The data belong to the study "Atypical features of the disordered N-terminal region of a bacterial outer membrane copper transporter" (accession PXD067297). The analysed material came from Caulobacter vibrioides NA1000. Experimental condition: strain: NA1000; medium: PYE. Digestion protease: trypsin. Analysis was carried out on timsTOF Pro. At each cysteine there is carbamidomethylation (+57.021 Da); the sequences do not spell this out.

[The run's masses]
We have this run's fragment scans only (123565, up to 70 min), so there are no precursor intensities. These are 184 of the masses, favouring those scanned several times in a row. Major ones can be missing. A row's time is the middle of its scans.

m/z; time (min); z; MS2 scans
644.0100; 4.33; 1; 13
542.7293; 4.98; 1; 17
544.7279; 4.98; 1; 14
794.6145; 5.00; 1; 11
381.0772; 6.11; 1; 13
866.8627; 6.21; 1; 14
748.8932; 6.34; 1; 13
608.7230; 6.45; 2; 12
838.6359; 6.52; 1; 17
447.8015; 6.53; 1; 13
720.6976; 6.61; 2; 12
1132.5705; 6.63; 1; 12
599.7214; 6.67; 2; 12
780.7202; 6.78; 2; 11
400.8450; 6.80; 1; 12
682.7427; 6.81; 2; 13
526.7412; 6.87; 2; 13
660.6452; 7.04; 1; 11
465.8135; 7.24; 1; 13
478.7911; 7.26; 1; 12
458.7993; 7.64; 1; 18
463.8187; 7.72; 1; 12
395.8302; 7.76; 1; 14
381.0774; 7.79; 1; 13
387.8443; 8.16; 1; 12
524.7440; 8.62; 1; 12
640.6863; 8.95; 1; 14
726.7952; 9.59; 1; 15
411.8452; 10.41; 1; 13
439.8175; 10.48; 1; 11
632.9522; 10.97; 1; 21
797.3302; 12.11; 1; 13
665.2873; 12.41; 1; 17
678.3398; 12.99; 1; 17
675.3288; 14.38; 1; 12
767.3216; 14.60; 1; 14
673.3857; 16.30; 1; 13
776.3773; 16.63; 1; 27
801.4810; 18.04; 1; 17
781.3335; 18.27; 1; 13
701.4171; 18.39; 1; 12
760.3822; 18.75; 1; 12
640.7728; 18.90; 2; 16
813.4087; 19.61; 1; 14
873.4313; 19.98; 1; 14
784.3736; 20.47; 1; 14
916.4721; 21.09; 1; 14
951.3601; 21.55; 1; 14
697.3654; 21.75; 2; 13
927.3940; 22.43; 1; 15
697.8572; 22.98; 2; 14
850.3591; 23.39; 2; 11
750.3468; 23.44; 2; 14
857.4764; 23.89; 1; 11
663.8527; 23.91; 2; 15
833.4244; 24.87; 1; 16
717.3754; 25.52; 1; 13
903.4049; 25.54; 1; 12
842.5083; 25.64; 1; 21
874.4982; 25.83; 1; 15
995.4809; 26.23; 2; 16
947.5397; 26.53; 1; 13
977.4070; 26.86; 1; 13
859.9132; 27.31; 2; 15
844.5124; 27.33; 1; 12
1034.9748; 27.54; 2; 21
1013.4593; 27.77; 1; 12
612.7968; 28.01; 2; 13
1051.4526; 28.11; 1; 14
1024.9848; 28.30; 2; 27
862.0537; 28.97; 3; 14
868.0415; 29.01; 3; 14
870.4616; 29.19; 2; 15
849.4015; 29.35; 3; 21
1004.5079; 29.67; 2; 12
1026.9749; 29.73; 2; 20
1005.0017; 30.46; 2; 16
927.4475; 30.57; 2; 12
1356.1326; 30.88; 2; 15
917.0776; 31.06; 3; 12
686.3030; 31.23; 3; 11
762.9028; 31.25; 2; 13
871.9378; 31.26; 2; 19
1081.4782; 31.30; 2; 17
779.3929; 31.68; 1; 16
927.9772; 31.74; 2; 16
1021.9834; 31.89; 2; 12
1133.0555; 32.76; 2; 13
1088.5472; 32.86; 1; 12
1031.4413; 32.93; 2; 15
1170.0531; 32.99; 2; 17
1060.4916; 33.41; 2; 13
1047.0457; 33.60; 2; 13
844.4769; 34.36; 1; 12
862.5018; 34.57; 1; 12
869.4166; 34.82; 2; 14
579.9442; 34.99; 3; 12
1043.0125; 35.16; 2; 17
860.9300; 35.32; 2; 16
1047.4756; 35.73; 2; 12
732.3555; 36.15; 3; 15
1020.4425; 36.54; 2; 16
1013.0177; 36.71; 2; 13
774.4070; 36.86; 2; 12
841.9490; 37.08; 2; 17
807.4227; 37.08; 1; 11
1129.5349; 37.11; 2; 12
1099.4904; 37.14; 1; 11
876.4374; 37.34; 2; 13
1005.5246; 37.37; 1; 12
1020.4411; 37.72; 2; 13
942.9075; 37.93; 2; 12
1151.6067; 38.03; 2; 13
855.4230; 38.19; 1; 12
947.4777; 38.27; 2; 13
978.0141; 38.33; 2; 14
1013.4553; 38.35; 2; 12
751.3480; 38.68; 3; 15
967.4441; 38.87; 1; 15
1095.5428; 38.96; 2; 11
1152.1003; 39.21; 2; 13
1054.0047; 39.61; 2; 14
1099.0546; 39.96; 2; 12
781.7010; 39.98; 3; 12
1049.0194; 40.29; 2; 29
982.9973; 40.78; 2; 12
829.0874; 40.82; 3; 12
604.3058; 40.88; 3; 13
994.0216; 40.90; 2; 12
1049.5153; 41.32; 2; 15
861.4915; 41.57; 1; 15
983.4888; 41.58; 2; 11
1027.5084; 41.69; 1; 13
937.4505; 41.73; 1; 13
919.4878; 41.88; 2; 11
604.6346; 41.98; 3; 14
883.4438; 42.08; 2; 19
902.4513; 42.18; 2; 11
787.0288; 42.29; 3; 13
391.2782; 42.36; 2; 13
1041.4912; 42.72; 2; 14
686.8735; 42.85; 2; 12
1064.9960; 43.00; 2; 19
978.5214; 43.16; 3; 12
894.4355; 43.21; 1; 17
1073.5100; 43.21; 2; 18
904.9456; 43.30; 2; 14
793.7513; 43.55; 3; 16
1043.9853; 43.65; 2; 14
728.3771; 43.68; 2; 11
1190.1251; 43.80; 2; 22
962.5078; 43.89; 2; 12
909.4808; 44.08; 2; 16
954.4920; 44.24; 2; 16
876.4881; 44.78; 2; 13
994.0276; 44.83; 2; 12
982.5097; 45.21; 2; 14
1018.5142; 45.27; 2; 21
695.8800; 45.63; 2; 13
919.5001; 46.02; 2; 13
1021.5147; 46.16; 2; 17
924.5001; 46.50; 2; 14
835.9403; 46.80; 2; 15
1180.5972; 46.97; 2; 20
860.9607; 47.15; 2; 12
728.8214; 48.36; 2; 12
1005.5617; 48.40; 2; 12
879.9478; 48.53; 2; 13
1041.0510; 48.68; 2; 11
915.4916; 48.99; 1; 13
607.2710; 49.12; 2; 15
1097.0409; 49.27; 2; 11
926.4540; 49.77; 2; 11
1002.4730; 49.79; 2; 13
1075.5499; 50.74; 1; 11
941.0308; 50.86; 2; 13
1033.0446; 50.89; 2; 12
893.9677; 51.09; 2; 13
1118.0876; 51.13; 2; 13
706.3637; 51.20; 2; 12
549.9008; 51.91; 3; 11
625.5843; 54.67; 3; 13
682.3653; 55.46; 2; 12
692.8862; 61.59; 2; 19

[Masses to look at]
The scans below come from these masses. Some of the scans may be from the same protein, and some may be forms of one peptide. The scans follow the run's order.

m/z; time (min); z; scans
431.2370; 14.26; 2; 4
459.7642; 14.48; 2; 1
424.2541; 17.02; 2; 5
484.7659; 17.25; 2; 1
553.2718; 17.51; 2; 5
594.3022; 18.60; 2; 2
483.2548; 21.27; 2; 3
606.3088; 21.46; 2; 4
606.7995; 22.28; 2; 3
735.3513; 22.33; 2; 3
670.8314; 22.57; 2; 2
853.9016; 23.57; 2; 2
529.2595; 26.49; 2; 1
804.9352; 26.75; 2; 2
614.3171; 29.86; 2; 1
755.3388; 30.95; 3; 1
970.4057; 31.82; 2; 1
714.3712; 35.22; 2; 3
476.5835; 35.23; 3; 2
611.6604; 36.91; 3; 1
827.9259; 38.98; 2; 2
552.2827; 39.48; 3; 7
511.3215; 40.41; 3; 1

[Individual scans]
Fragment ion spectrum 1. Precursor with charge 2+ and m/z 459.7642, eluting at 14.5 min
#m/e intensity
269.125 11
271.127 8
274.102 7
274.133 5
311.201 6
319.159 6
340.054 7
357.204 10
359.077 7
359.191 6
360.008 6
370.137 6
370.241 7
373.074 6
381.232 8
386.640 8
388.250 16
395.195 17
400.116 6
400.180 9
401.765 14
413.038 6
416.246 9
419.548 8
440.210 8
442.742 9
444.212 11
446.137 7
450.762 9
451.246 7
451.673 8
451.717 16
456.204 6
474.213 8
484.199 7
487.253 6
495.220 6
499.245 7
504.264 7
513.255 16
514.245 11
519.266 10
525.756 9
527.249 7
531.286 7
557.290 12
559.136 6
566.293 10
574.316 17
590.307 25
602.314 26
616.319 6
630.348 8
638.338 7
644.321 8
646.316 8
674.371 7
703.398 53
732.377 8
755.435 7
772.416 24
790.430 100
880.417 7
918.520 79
Top hit: KSISDAAVK [very high, 99%]
Explained peaks: 274.102 [int SDA], 370.241 [y(4)-H2O], 388.250 [y(4)], 416.246 [b(4)], 450.762 [precursor-H2O^2], 451.246 [precursor-NH3^2], 514.245 [b(5)-NH3], 531.286 [b(5)], 574.316 [a(6)], 590.307 [y(6)], 602.314 [b(6)], 703.398 [y(7)], 772.416 [b(8)], 790.430 [y(8)], 918.520 [precursor]

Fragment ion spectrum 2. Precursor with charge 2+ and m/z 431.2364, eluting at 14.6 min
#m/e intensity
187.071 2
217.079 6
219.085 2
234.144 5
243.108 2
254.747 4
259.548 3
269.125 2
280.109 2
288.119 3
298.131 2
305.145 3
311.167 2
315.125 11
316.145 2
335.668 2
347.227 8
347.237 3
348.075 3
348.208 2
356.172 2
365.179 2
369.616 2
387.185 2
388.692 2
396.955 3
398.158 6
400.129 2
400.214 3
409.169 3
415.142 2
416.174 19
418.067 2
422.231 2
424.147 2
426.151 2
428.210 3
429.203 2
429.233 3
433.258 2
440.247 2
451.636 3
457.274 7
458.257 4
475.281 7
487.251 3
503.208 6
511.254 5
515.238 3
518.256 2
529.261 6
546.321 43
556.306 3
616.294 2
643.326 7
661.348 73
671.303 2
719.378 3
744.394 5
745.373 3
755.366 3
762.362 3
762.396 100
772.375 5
Top hit: VTDAQISK [very high, 99%]
Explained peaks: 187.071 [int DA], 217.079 [int TD], 234.144 [y(2)], 288.119 [int TDA], 315.125 [int DAQ], 316.145 [b(3)], 347.227 [y(3)], 387.185 [b(4)], 400.214 [int AQIS], 416.174 [int TDAQ], 422.231 [precursor-H2O^2], 428.210 [int DAQI], 457.274 [y(4)-H2O], 458.257 [y(4)-NH3], 475.281 [y(4)], 487.251 [a(5)], 515.238 [b(5)], 546.321 [y(5)], 661.348 [y(6)], 745.373 [y(7)-NH3], 762.396 [y(7)]

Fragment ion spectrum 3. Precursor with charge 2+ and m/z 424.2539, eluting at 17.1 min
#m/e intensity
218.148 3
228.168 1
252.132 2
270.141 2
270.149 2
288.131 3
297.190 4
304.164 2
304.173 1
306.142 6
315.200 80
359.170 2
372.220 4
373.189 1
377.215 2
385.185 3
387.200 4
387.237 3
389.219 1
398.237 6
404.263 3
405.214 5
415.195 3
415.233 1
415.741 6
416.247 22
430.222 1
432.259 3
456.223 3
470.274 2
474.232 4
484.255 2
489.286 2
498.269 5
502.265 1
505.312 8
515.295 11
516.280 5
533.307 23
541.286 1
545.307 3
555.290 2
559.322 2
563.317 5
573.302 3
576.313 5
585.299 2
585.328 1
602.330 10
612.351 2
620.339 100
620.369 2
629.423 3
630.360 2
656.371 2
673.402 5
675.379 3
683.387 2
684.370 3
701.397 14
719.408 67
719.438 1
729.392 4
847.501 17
Top hit: KVGFTPAK [very high, 99%]
Explained peaks: 218.148 [y(2)], 228.168 [b(2)], 252.132 [int TPA-H2O], 270.141 [int TPA], 288.131 [int GFT-H2O], 297.190 [y(3)-H2O], 304.164 [int VGF], 306.142 [int GFT], 315.200 [y(3)], 398.237 [y(4)-H2O], 404.263 [a(4)], 405.214 [int VGFT], 415.233 [b(4)-NH3], 415.741 [precursor-NH3^2], 416.247 [y(4)], 432.259 [b(4)], 505.312 [a(5)], 515.295 [b(5)-H2O], 516.280 [b(5)-NH3], 533.307 [b(5)], 545.307 [y(5)-H2O], 563.317 [y(5)], 602.330 [y(6)-H2O], 612.351 [b(6)-H2O], 620.339 [y(6)], 630.360 [b(6)], 673.402 [a(7)], 683.387 [b(7)-H2O], 684.370 [b(7)-NH3], 701.397 [b(7)], 719.408 [y(7)], 847.501 [precursor]

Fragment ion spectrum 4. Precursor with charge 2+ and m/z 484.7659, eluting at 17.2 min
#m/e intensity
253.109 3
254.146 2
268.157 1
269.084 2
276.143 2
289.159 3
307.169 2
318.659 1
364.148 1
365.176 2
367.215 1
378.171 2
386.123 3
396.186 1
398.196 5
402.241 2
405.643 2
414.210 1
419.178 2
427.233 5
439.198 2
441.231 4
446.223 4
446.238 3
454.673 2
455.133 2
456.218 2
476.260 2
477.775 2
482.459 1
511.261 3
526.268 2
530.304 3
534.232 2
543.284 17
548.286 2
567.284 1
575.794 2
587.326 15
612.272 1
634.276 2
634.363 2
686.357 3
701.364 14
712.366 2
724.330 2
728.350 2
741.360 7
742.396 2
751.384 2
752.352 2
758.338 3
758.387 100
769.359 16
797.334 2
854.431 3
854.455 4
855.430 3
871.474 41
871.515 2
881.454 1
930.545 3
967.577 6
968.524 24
Top hit: PIGNGQLNR [very high, 99%]
Explained peaks: 289.159 [y(2)], 365.176 [b(4)-NH3], 402.241 [y(3)], 476.260 [precursor-NH3^2], 530.304 [y(4)], 567.284 [b(6)], 587.326 [y(5)], 701.364 [y(6)], 741.360 [y(7)-NH3], 758.387 [y(7)], 854.455 [y(8)-NH3], 871.474 [y(8)], 968.524 [precursor]

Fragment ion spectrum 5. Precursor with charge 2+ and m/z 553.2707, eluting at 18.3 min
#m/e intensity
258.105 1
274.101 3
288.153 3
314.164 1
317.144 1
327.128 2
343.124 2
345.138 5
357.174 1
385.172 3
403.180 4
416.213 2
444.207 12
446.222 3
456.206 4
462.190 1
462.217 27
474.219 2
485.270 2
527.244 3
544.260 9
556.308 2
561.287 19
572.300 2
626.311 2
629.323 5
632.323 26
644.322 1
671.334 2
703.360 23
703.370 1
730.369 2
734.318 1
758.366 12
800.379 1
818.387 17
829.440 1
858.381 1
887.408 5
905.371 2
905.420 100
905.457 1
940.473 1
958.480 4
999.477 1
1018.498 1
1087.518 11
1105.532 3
Top hit: SISDAAVKGEE [very high, 99%]
Explained peaks: 258.105 [int DAA], 274.101 [int SDA], 288.153 [b(3)], 345.138 [int SDAA], 357.174 [int DAAV], 385.172 [b(4)-H2O], 403.180 [b(4)], 444.207 [y(4)-H2O], 446.222 [a(5)], 456.206 [b(5)-H2O], 462.217 [y(4)], 474.219 [b(5)], 527.244 [b(6)-H2O], 544.260 [precursor-H2O^2], 561.287 [y(5)], 626.311 [b(7)-H2O], 632.323 [y(6)], 644.322 [b(7)], 703.360 [y(7)], 800.379 [y(8)-H2O], 818.387 [y(8)], 829.440 [b(9)], 887.408 [y(9)-H2O], 905.420 [y(9)], 940.473 [b(10)-H2O], 958.480 [b(10)], 1018.498 [y(10)], 1105.532 [precursor]

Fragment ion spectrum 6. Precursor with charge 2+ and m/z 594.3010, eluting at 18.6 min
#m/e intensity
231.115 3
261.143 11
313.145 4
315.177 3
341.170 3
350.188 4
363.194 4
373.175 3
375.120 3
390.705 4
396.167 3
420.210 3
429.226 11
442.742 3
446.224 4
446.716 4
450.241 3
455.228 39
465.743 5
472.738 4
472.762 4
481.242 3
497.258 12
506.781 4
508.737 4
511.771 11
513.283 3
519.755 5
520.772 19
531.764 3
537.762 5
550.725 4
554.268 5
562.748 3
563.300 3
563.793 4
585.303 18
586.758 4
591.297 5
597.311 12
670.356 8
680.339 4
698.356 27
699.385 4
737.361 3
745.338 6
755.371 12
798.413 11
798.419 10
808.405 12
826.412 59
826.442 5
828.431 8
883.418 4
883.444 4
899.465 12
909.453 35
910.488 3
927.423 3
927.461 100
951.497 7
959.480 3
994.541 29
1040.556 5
Top hit: TGRNPATGATIE [very high, 99%]
Explained peaks: 261.143 [y(2)], 315.177 [b(3)], 341.170 [b(7)-NH3^2], 429.226 [b(4)], 455.228 [b(10)-H2O^2], 511.771 [b(11)-H2O^2], 520.772 [b(11)^2], 585.303 [precursor-H2O^2], 591.297 [y(6)], 597.311 [b(6)], 670.356 [a(7)], 680.339 [b(7)-H2O], 698.356 [b(7)], 737.361 [b(8)-H2O], 755.371 [b(8)], 798.419 [a(9)], 808.405 [b(9)-H2O], 826.412 [b(9)], 899.465 [a(10)], 909.453 [b(10)-H2O], 927.461 [b(10)], 1040.556 [b(11)]

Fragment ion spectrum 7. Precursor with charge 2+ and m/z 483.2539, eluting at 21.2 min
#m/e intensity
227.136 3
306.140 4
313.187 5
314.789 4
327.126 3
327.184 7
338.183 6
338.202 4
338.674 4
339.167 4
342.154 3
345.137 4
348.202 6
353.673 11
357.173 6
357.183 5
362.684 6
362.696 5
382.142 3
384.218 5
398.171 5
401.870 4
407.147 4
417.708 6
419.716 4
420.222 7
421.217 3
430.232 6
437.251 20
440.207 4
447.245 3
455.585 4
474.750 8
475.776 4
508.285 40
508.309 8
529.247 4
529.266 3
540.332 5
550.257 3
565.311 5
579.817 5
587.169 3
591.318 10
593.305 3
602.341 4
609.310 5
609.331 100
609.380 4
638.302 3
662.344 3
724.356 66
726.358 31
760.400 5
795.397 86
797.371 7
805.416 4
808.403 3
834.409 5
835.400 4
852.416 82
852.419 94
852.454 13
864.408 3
Top hit: LGADTAVYR [very high, 99%]
Explained peaks: 338.183 [y(2)], 339.167 [b(4)-H2O], 345.137 [int GADT], 353.673 [y(6)-H2O^2], 357.173 [b(4)], 362.684 [y(6)^2], 417.708 [y(8)-H2O^2], 420.222 [y(3)-NH3], 437.251 [y(3)], 440.207 [b(5)-H2O], 474.750 [precursor-NH3^2], 508.285 [y(4)], 529.266 [b(6)], 591.318 [y(5)-H2O], 609.331 [y(5)], 724.356 [y(6)], 795.397 [y(7)], 834.409 [y(8)-H2O], 835.400 [y(8)-NH3], 852.419 [y(8)]

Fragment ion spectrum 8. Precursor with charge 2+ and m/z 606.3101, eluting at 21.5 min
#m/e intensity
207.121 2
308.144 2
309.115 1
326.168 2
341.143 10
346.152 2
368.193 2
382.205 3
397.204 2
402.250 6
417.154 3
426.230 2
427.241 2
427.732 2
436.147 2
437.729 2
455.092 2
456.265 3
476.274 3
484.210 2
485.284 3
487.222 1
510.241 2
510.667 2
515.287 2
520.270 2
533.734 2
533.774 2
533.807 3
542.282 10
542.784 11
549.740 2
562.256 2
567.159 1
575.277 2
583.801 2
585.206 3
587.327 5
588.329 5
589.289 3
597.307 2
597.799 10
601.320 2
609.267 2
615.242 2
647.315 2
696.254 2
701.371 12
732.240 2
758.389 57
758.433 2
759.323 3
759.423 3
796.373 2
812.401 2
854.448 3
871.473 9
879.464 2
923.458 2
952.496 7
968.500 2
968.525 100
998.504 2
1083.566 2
Relative to scan 4, this peptide measures about 243.09 Da heavier. Shared peaks include scan 4's y(3), y(5), y(6), y(7) and y(8).
Top hit: GADPIGNGQLNR [very high, 99%]
Explained peaks: 341.143 [b(4)], 402.250 [y(3)], 427.732 [y(8)-NH3^2], 533.774 [y(10)-NH3^2], 542.282 [y(10)^2], 542.784 [y(10)^2 13C], 587.327 [y(5)], 597.307 [precursor-H2O^2], 597.799 [precursor-NH3^2], 701.371 [y(6)], 758.389 [y(7)], 854.448 [y(8)-NH3], 871.473 [y(8)], 923.458 [b(10)], 968.525 [y(9)], 1083.566 [y(10)]

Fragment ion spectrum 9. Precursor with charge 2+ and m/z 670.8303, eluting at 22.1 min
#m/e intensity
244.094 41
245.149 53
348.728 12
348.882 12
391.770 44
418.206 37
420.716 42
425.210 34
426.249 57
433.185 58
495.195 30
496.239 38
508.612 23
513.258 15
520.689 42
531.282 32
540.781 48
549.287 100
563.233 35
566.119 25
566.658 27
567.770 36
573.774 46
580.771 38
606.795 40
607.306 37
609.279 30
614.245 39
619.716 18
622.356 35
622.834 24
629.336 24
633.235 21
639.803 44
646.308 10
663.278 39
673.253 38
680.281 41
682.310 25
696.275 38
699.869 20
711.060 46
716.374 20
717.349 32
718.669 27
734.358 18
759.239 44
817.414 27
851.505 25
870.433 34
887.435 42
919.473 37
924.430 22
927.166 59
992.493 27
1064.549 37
Against scan 8, this peptide measures about 129.04 Da heavier. Moved by the same mass, divided by the ion's charge: scan 8's y(3) to 531.282 (y(4) here), y(5) to 716.374 (y(6) here), y(7) to 887.435 (y(8) here), y(10)^2 to 606.795 (y(11)^2 here).
Top hit: GADPIGNGQLNRE [very high, 99%]
Explained peaks: 244.094 [b(3)], 418.206 [y(3)], 531.282 [y(4)], 540.781 [y(10)-NH3^2], 549.287 [y(10)^2], 606.795 [y(11)^2], 682.310 [b(8)], 716.374 [y(6)], 887.435 [y(8)]

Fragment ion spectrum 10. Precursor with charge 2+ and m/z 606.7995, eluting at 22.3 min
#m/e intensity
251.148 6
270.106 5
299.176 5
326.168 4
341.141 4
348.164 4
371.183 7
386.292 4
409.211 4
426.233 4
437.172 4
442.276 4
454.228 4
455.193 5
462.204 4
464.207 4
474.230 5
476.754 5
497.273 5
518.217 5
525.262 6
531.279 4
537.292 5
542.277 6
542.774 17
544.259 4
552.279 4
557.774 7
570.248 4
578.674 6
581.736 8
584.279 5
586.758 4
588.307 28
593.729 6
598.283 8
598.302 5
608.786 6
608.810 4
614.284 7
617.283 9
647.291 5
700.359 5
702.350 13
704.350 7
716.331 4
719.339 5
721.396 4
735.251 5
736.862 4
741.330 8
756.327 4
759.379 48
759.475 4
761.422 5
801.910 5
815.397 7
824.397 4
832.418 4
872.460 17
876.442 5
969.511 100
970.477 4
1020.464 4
Compared with scan 8, this peptide measures about 0.98 Da heavier. Shared peaks include scan 8's b(4). Moved by the same mass: scan 8's y(5) to 588.307, y(6) to 702.350, y(7) to 759.379, y(8) to 872.460, y(9) to 969.511.
Top hit: GADPIGNGQ[Deamidated]LNR [low, 50%] or GADPIGNGQLN[Deamidated]R [low, 45%]
Explained peaks (best match): 326.168 [int DPI], 341.141 [b(4)], 426.233 [a(5)], 454.228 [b(5)], 476.754 [y(9)-NH3^2], 531.279 [y(4)], 542.774 [y(10)^2], 588.307 [y(5)], 598.283 [precursor-NH3^2], 702.350 [y(6)], 759.379 [y(7)], 872.460 [y(8)], 969.511 [y(9)], 1020.464 [b(11)-H2O]

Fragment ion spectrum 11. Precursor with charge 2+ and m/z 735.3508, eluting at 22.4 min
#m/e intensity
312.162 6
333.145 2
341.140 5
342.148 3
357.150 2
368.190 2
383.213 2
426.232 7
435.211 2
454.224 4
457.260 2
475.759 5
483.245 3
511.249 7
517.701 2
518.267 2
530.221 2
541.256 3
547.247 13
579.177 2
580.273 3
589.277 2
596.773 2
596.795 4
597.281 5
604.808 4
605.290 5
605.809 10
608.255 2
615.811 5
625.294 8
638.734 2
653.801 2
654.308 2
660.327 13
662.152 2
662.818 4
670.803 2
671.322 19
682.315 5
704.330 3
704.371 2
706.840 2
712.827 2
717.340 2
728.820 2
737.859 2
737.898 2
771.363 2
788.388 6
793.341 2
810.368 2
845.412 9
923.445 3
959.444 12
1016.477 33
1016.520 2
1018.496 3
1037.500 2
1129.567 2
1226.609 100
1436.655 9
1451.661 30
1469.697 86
Compared with scan 9, this peptide measures about 129.04 Da heavier. Recurring here: that scan's b(8). Moved by the same mass, divided by the ion's charge: that scan's y(3) to 547.247 (y(4) here), y(4) to 660.327 (y(5) here), y(6) to 845.412 (y(7) here), y(8) to 1016.477 (y(9) here), y(11)^2 to 671.322 (y(12)^2 here).
Top hit: GADPIGNGQLNREE [very high, 99%]
Explained peaks: 341.140 [b(4)], 357.150 [int GNGQ], 426.232 [a(5)], 454.224 [b(5)], 511.249 [b(6)], 530.221 [y(4)-NH3], 547.247 [y(4)], 604.808 [y(11)-H2O^2], 605.290 [y(11)-NH3^2], 625.294 [b(7)], 660.327 [y(5)], 662.818 [y(12)-NH3^2], 671.322 [y(12)^2], 682.315 [b(8)], 706.840 [y(13)^2], 771.363 [y(6)-NH3], 788.388 [y(6)], 793.341 [b(9)-NH3], 810.368 [b(9)], 845.412 [y(7)], 923.445 [b(10)], 959.444 [y(8)], 1016.477 [y(9)], 1037.500 [b(11)], 1129.567 [y(10)], 1226.609 [y(11)], 1469.697 [precursor]

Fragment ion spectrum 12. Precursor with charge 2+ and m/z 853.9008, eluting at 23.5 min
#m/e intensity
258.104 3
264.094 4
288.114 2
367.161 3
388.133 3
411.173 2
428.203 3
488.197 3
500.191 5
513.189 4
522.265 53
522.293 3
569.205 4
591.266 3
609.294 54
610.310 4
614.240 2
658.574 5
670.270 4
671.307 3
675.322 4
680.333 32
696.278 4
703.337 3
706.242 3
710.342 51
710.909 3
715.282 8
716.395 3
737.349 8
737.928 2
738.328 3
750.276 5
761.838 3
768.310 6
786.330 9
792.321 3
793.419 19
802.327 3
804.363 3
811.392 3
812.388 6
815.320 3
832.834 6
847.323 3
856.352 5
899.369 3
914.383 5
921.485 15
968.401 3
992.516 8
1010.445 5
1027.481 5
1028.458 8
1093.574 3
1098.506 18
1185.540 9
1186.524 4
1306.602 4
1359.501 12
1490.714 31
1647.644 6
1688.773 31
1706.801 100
Top hit: TDAPDNTAQLASPSYR [very high, 99%]
Explained peaks: 288.114 [b(3)], 367.161 [b(4)-H2O], 500.191 [b(5)], 522.265 [y(4)], 609.294 [y(5)], 614.240 [b(6)], 680.333 [y(6)], 710.342 [y(13)^2], 715.282 [b(7)], 737.349 [y(14)-NH3^2], 768.310 [b(8)-H2O], 786.330 [b(8)], 793.419 [y(7)], 914.383 [b(9)], 921.485 [y(8)], 992.516 [y(9)], 1010.445 [b(10)-NH3], 1027.481 [b(10)], 1093.574 [y(10)], 1098.506 [b(11)], 1185.540 [b(12)], 1490.714 [y(14)], 1706.801 [precursor]

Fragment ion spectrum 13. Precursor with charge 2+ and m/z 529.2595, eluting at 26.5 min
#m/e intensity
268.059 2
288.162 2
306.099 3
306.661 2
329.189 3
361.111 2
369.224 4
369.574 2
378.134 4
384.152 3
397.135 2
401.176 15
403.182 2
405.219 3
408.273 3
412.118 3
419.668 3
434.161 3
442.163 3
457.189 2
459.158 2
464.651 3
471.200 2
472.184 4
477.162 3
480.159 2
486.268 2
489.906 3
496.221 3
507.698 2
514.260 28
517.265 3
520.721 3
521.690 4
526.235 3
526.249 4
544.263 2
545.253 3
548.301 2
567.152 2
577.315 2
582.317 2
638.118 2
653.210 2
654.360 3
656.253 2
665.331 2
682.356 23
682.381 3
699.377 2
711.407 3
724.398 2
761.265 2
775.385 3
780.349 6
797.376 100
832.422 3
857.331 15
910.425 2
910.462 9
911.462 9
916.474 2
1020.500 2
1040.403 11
Top hit: REDLPADLE [very high, 99%]
Explained peaks: 384.152 [b(3)-NH3], 401.176 [b(3)], 486.268 [a(4)], 514.260 [b(4)], 526.249 [y(5)-H2O], 544.263 [y(5)], 654.360 [a(6)], 665.331 [b(6)-NH3], 682.356 [b(6)], 780.349 [b(7)-NH3], 797.376 [b(7)], 910.462 [b(8)], 911.462 [b(8) 13C]

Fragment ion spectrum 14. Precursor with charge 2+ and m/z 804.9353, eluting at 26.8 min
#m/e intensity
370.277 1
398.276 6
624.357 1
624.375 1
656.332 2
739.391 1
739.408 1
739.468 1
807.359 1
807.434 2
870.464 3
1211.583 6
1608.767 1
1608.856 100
Top hit: KGIVPEDPTLRPASE [low, 60%]
Explained peaks: 370.277 [a(4)], 398.276 [b(4)], 624.375 [b(6)], 739.391 [b(7)], 870.464 [y(8)], 1211.583 [y(11)], 1608.856 [precursor]

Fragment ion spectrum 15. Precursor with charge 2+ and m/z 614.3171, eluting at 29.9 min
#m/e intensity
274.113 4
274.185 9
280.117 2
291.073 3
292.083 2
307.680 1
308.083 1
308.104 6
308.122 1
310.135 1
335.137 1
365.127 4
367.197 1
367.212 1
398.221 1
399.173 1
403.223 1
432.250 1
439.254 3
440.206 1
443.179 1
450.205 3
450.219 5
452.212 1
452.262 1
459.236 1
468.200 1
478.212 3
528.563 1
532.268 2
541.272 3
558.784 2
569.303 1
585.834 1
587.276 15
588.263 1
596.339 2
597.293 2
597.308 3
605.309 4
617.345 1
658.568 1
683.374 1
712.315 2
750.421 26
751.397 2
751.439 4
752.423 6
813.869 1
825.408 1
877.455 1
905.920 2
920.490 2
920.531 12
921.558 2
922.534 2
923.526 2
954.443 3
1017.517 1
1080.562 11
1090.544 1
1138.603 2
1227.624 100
Top hit: FCGLHPLEVR [very high, 99%]
Explained peaks: 274.185 [y(2)], 308.104 [b(2)], 365.127 [b(3)], 367.197 [y(6)-NH3^2], 403.223 [y(3)], 432.250 [y(7)^2], 439.254 [int PLEV], 452.262 [y(8)-NH3^2], 468.200 [int CGLH], 478.212 [b(4)], 532.268 [y(9)-NH3^2], 596.339 [y(5)-NH3], 605.309 [precursor-H2O^2], 712.315 [b(6)], 750.421 [y(6)], 825.408 [b(7)], 920.531 [y(8)], 954.443 [b(8)], 1080.562 [y(9)], 1227.624 [precursor]

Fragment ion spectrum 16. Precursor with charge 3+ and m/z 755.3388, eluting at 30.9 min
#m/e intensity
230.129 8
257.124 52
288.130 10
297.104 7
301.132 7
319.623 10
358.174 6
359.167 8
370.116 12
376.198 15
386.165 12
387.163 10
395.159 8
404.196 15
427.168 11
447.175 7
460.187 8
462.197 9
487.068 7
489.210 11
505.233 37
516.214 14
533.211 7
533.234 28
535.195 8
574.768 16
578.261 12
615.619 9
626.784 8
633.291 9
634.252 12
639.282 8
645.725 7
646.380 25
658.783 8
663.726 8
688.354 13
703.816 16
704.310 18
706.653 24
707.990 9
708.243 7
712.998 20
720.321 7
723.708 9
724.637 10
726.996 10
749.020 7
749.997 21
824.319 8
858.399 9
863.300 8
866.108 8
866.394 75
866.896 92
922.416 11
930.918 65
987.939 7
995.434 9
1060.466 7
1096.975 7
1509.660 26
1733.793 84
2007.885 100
Top hit: AGQFEPEVEEEEEDFRAPR [high, 90%]
Explained peaks: 257.124 [b(3)], 376.198 [a(4)], 387.163 [b(4)-NH3], 404.196 [b(4)], 462.197 [int GQFE], 516.214 [b(5)-NH3], 533.234 [b(5)], 574.768 [y(9)^2], 639.282 [y(10)^2], 646.380 [y(5)], 703.816 [y(11)^2], 858.399 [b(8)], 866.394 [y(14)^2], 866.896 [y(14)^2 13C], 922.416 [y(15)-NH3^2], 930.918 [y(15)^2], 987.939 [b(17)-H2O^2], 995.434 [y(16)-H2O^2], 1096.975 [y(18)^2], 2007.885 [y(16)]

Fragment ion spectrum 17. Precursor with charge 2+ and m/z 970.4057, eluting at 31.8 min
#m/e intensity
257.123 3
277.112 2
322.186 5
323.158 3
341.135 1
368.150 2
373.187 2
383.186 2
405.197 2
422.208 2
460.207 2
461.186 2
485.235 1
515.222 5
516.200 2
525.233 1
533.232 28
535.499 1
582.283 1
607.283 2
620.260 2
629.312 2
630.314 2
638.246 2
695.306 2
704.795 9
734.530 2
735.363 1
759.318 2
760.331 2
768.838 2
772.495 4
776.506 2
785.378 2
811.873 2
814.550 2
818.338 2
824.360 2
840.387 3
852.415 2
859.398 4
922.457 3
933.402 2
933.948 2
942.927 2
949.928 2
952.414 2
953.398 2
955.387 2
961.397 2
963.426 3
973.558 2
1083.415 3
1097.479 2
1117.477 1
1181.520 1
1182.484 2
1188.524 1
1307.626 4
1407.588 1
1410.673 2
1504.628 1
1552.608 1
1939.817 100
Relative to scan 16, this peptide measures about 324.20 Da lighter. Recurring here: that scan's b(3) and b(5). Shifted by that mass: that scan's y(5) to 322.186 (y(2) here).
Top hit: AGQFEPEVEEEEEDFR [moderate, 70%]
Explained peaks: 257.123 [b(3)], 322.186 [y(2)], 515.222 [b(5)-H2O], 516.200 [b(5)-NH3], 533.232 [b(5)], 695.306 [y(5)], 759.318 [b(7)], 840.387 [b(8)-H2O], 961.397 [precursor-H2O^2], 1407.588 [y(11)], 1939.817 [precursor]

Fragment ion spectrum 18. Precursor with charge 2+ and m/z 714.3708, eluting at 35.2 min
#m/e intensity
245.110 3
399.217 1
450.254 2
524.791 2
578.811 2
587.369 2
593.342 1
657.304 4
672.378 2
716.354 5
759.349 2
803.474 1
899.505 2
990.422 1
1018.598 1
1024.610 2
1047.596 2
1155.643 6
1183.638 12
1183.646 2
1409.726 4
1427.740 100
Top hit: TRPIFGVQFHPE [moderate, 70%]
Explained peaks: 245.110 [y(2)], 450.254 [b(8)^2], 657.304 [y(5)], 672.378 [b(6)], 899.505 [b(8)], 1155.643 [a(10)], 1183.638 [b(10)], 1427.740 [precursor]

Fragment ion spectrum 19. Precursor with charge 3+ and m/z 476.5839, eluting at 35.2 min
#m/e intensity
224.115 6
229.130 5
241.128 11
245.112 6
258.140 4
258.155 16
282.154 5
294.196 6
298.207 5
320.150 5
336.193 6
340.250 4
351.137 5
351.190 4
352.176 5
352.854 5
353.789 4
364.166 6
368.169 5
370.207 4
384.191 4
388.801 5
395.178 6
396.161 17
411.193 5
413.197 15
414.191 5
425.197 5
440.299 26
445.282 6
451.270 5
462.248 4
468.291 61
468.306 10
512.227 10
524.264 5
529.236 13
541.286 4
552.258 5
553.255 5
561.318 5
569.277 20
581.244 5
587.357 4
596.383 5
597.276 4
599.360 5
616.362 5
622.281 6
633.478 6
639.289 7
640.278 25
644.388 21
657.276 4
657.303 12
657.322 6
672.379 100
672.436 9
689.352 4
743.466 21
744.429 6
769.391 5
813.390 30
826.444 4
Top hit: TRPIFGVQFHPE [very high, 99%]
Explained peaks: 241.128 [b(2)-NH3], 245.112 [y(2)], 258.155 [b(2)], 320.150 [y(5)-H2O^2], 440.299 [a(4)], 468.291 [b(4)], 529.236 [y(4)], 639.289 [y(5)-H2O], 644.388 [a(6)], 672.379 [b(6)], 813.390 [y(7)]

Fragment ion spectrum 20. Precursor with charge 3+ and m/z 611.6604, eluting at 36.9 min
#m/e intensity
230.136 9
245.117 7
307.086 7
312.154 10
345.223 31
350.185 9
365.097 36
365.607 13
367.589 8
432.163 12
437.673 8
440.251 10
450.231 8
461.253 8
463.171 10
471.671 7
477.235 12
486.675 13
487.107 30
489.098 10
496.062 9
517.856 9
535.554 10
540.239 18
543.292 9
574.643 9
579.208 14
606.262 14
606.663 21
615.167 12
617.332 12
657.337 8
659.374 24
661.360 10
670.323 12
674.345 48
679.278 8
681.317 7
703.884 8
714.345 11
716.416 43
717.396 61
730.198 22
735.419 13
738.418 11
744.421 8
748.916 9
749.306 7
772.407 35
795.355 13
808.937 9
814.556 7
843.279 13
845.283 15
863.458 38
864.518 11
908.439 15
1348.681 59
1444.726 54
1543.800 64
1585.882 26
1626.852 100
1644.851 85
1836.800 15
Top hit: THWNAANIKPVDPVTLG [low, 55%]
Explained peaks: 312.154 [int PVD], 440.251 [int KPVD], 674.345 [b(12)^2], 681.317 [b(6)], 772.407 [b(14)^2], 795.355 [b(7)], 908.439 [b(8)], 1444.726 [b(13)], 1543.800 [b(14)], 1626.852 [b(15)-H2O], 1644.851 [b(15)]

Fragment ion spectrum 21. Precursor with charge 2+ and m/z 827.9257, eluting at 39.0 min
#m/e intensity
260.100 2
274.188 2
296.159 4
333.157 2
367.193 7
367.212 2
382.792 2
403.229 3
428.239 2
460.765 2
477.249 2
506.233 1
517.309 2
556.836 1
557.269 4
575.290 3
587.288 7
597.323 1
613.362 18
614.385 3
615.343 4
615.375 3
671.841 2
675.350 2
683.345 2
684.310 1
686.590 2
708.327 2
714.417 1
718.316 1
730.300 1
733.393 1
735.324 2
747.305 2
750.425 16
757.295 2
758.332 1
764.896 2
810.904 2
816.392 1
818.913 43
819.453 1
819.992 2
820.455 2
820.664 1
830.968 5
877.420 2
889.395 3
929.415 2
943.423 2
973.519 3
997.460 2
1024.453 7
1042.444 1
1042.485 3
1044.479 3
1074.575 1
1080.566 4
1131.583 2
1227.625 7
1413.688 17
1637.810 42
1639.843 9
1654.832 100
Against scan 15, this peptide measures about 427.22 Da heavier. Shared peaks include scan 15's y(2), y(3), y(6) and y(9). Shifted by that mass: that scan's b(2) to 735.324 (b(6) here).
Top hit: QIADFCGLHPLEVR [very high, 99%]
Explained peaks: 274.188 [y(2)], 296.159 [b(3)-NH3], 403.229 [y(3)], 460.765 [y(8)^2], 477.249 [int HPLE], 557.269 [b(5)-H2O], 575.290 [b(5)], 613.362 [y(5)], 671.841 [y(11)^2], 733.393 [y(6)-NH3], 735.324 [b(6)], 750.425 [y(6)], 818.913 [precursor-H2O^2], 1024.453 [b(9)-H2O], 1042.485 [b(9)], 1080.566 [y(9)], 1227.625 [y(10)], 1413.688 [y(12)], 1654.832 [precursor]

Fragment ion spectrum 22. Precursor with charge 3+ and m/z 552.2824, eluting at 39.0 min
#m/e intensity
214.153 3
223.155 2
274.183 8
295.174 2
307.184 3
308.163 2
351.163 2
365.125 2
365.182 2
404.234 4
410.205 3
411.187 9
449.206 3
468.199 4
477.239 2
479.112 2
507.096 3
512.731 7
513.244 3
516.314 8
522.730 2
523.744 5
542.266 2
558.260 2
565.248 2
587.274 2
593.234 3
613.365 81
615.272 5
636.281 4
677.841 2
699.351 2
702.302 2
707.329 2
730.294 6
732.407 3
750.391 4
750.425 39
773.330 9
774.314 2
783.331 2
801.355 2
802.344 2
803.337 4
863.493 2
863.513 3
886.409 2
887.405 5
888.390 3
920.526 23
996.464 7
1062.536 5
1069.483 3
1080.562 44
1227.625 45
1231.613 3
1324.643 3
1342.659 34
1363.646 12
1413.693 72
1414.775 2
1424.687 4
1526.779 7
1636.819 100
The same neutral mass as scan 21, in a different charge state and at about the same time. Recurring here: that scan's y(2), y(5), y(6), y(9), y(10) and y(12).
Top hit: QIADFCGLHPLEVR [very high, 99%]
Explained peaks: 214.153 [a(2)], 274.183 [y(2)], 295.174 [b(3)-H2O], 307.184 [y(5)^2], 365.125 [int FCG], 410.205 [b(4)-H2O], 411.187 [b(4)-NH3], 468.199 [int CGLH], 512.731 [b(9)-H2O^2], 516.314 [y(4)], 558.260 [b(5)-NH3], 613.365 [y(5)], 732.407 [y(6)-H2O], 750.425 [y(6)], 774.314 [b(7)-H2O], 863.513 [y(7)], 887.405 [b(8)-H2O], 888.390 [b(8)-NH3], 920.526 [y(8)], 1062.536 [y(9)-H2O], 1080.562 [y(9)], 1227.625 [y(10)], 1324.643 [y(11)-H2O], 1342.659 [y(11)], 1363.646 [b(12)-H2O], 1413.693 [y(12)], 1526.779 [y(13)]

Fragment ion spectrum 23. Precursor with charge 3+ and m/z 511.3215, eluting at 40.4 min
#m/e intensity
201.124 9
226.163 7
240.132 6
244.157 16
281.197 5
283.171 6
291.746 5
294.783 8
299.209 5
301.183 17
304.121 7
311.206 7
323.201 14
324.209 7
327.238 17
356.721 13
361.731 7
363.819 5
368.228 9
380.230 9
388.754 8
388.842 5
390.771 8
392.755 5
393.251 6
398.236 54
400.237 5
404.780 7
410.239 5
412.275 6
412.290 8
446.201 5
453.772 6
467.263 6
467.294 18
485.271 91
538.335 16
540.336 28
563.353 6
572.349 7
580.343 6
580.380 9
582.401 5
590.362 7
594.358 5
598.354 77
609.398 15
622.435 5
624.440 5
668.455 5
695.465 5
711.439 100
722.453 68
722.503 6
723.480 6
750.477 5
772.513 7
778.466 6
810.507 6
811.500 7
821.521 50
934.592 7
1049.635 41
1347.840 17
Top hit: ALGLKPAAVLLSPGPK [very high, 99%]
Explained peaks: 201.124 [int LS], 240.132 [int PAA], 299.209 [int GLK], 301.183 [y(3)], 361.731 [b(8)^2], 368.228 [int KPAA], 380.230 [y(4)-H2O], 398.236 [y(4)], 412.290 [int LGLK], 467.263 [y(5)-H2O], 485.271 [y(5)], 563.353 [b(6)-NH3], 580.343 [y(6)-H2O], 580.380 [b(6)], 598.354 [y(6)], 711.439 [y(7)], 722.453 [b(8)], 810.507 [y(8)], 821.521 [b(9)], 1049.635 [y(11)], 1347.840 [y(14)]

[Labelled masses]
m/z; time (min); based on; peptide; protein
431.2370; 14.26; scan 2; VTDAQISK; Conserved hypothetical cytosolic protein (A0A0H3CET9)
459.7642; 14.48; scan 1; KSISDAAVK; DNA-binding protein HU (A0A0H3CAE3)
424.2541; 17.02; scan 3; KVGFTPAK; DNA-binding protein HU (A0A0H3CAE3)
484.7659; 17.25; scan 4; PIGNGQLNR; Conserved hypothetical cytosolic protein (A0A0H3CET9)
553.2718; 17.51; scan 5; SISDAAVKGEE; DNA-binding protein HU (A0A0H3CAE3)
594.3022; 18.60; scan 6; TGRNPATGATIE; DNA-binding protein HU (A0A0H3CAE3)
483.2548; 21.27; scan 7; LGADTAVYR; Anthranilate synthase component II/para-aminobenzoate synthase glutamine amidotransferase component II (A0A0H3C7W3)
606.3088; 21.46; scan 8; GADPIGNGQLNR; Conserved hypothetical cytosolic protein (A0A0H3CET9)
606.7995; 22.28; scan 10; GADPIGNGQ[Deamidated]LNR (site uncertain); Conserved hypothetical cytosolic protein (A0A0H3CET9)
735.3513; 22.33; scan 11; GADPIGNGQLNREE; Conserved hypothetical cytosolic protein (A0A0H3CET9)
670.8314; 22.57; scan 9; GADPIGNGQLNRE; Conserved hypothetical cytosolic protein (A0A0H3CET9)
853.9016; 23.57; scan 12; TDAPDNTAQLASPSYR; Cytokinin riboside 5'-monophosphate phosphoribohydrolase (A0A0H3C6P1)
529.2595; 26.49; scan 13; REDLPADLE; Anthranilate synthase component II/para-aminobenzoate synthase glutamine amidotransferase component II (A0A0H3C7W3)
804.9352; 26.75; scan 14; KGIVPEDPTLRPASE (uncertain); Conserved hypothetical cytosolic protein (A0A0H3CET9), if the peptide is right
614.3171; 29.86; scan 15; FCGLHPLEVR; Conserved hypothetical cytosolic protein (A0A0H3CET9)
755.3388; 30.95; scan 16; AGQFEPEVEEEEEDFRAPR; Conserved hypothetical cytosolic protein (A0A0H3CET9)
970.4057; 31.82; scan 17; AGQFEPEVEEEEEDFR (uncertain); Conserved hypothetical cytosolic protein (A0A0H3CET9), if the peptide is right
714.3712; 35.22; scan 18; TRPIFGVQFHPE (uncertain); Anthranilate synthase component II/para-aminobenzoate synthase glutamine amidotransferase component II (A0A0H3C7W3), if the peptide is right
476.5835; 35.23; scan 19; TRPIFGVQFHPE; Anthranilate synthase component II/para-aminobenzoate synthase glutamine amidotransferase component II (A0A0H3C7W3)
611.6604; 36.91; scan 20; THWNAANIKPVDPVTLG (uncertain); Conserved hypothetical cytosolic protein (A0A0H3CET9), if the peptide is right
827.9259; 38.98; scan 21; QIADFCGLHPLEVR; Conserved hypothetical cytosolic protein (A0A0H3CET9)
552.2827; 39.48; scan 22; QIADFCGLHPLEVR; Conserved hypothetical cytosolic protein (A0A0H3CET9)
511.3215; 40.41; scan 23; ALGLKPAAVLLSPGPK; Anthranilate synthase component II/para-aminobenzoate synthase glutamine amidotransferase component II (A0A0H3C7W3)

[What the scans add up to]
- Scans 1, 3, 5 and 6: 4 peptides of DNA-binding protein HU (CCNA_02416, A0A0H3CAE3). These scans cover residues 31-42, 60-71 and 77-84 of its 92 residues.
- Scans 2, 4, 8, 9, 10, 11, 15, 16, 21 and 22: 8 peptides of Conserved hypothetical cytosolic protein (CCNA_03401, A0A0H3CET9). These scans cover residues 24-37, 50-63, 118-125 and 197-215 of its 237 residues. Scans 14, 17 and 20 may belong here too.
- Scans 7, 13, 19 and 23: 4 peptides of Anthranilate synthase component II/para-aminobenzoate synthase glutamine amidotransferase component II (CCNA_01974, A0A0H3C7W3). These scans cover residues 22-30, 39-54, 134-142 and 159-170 of its 198 residues. Scan 18 may belong here too.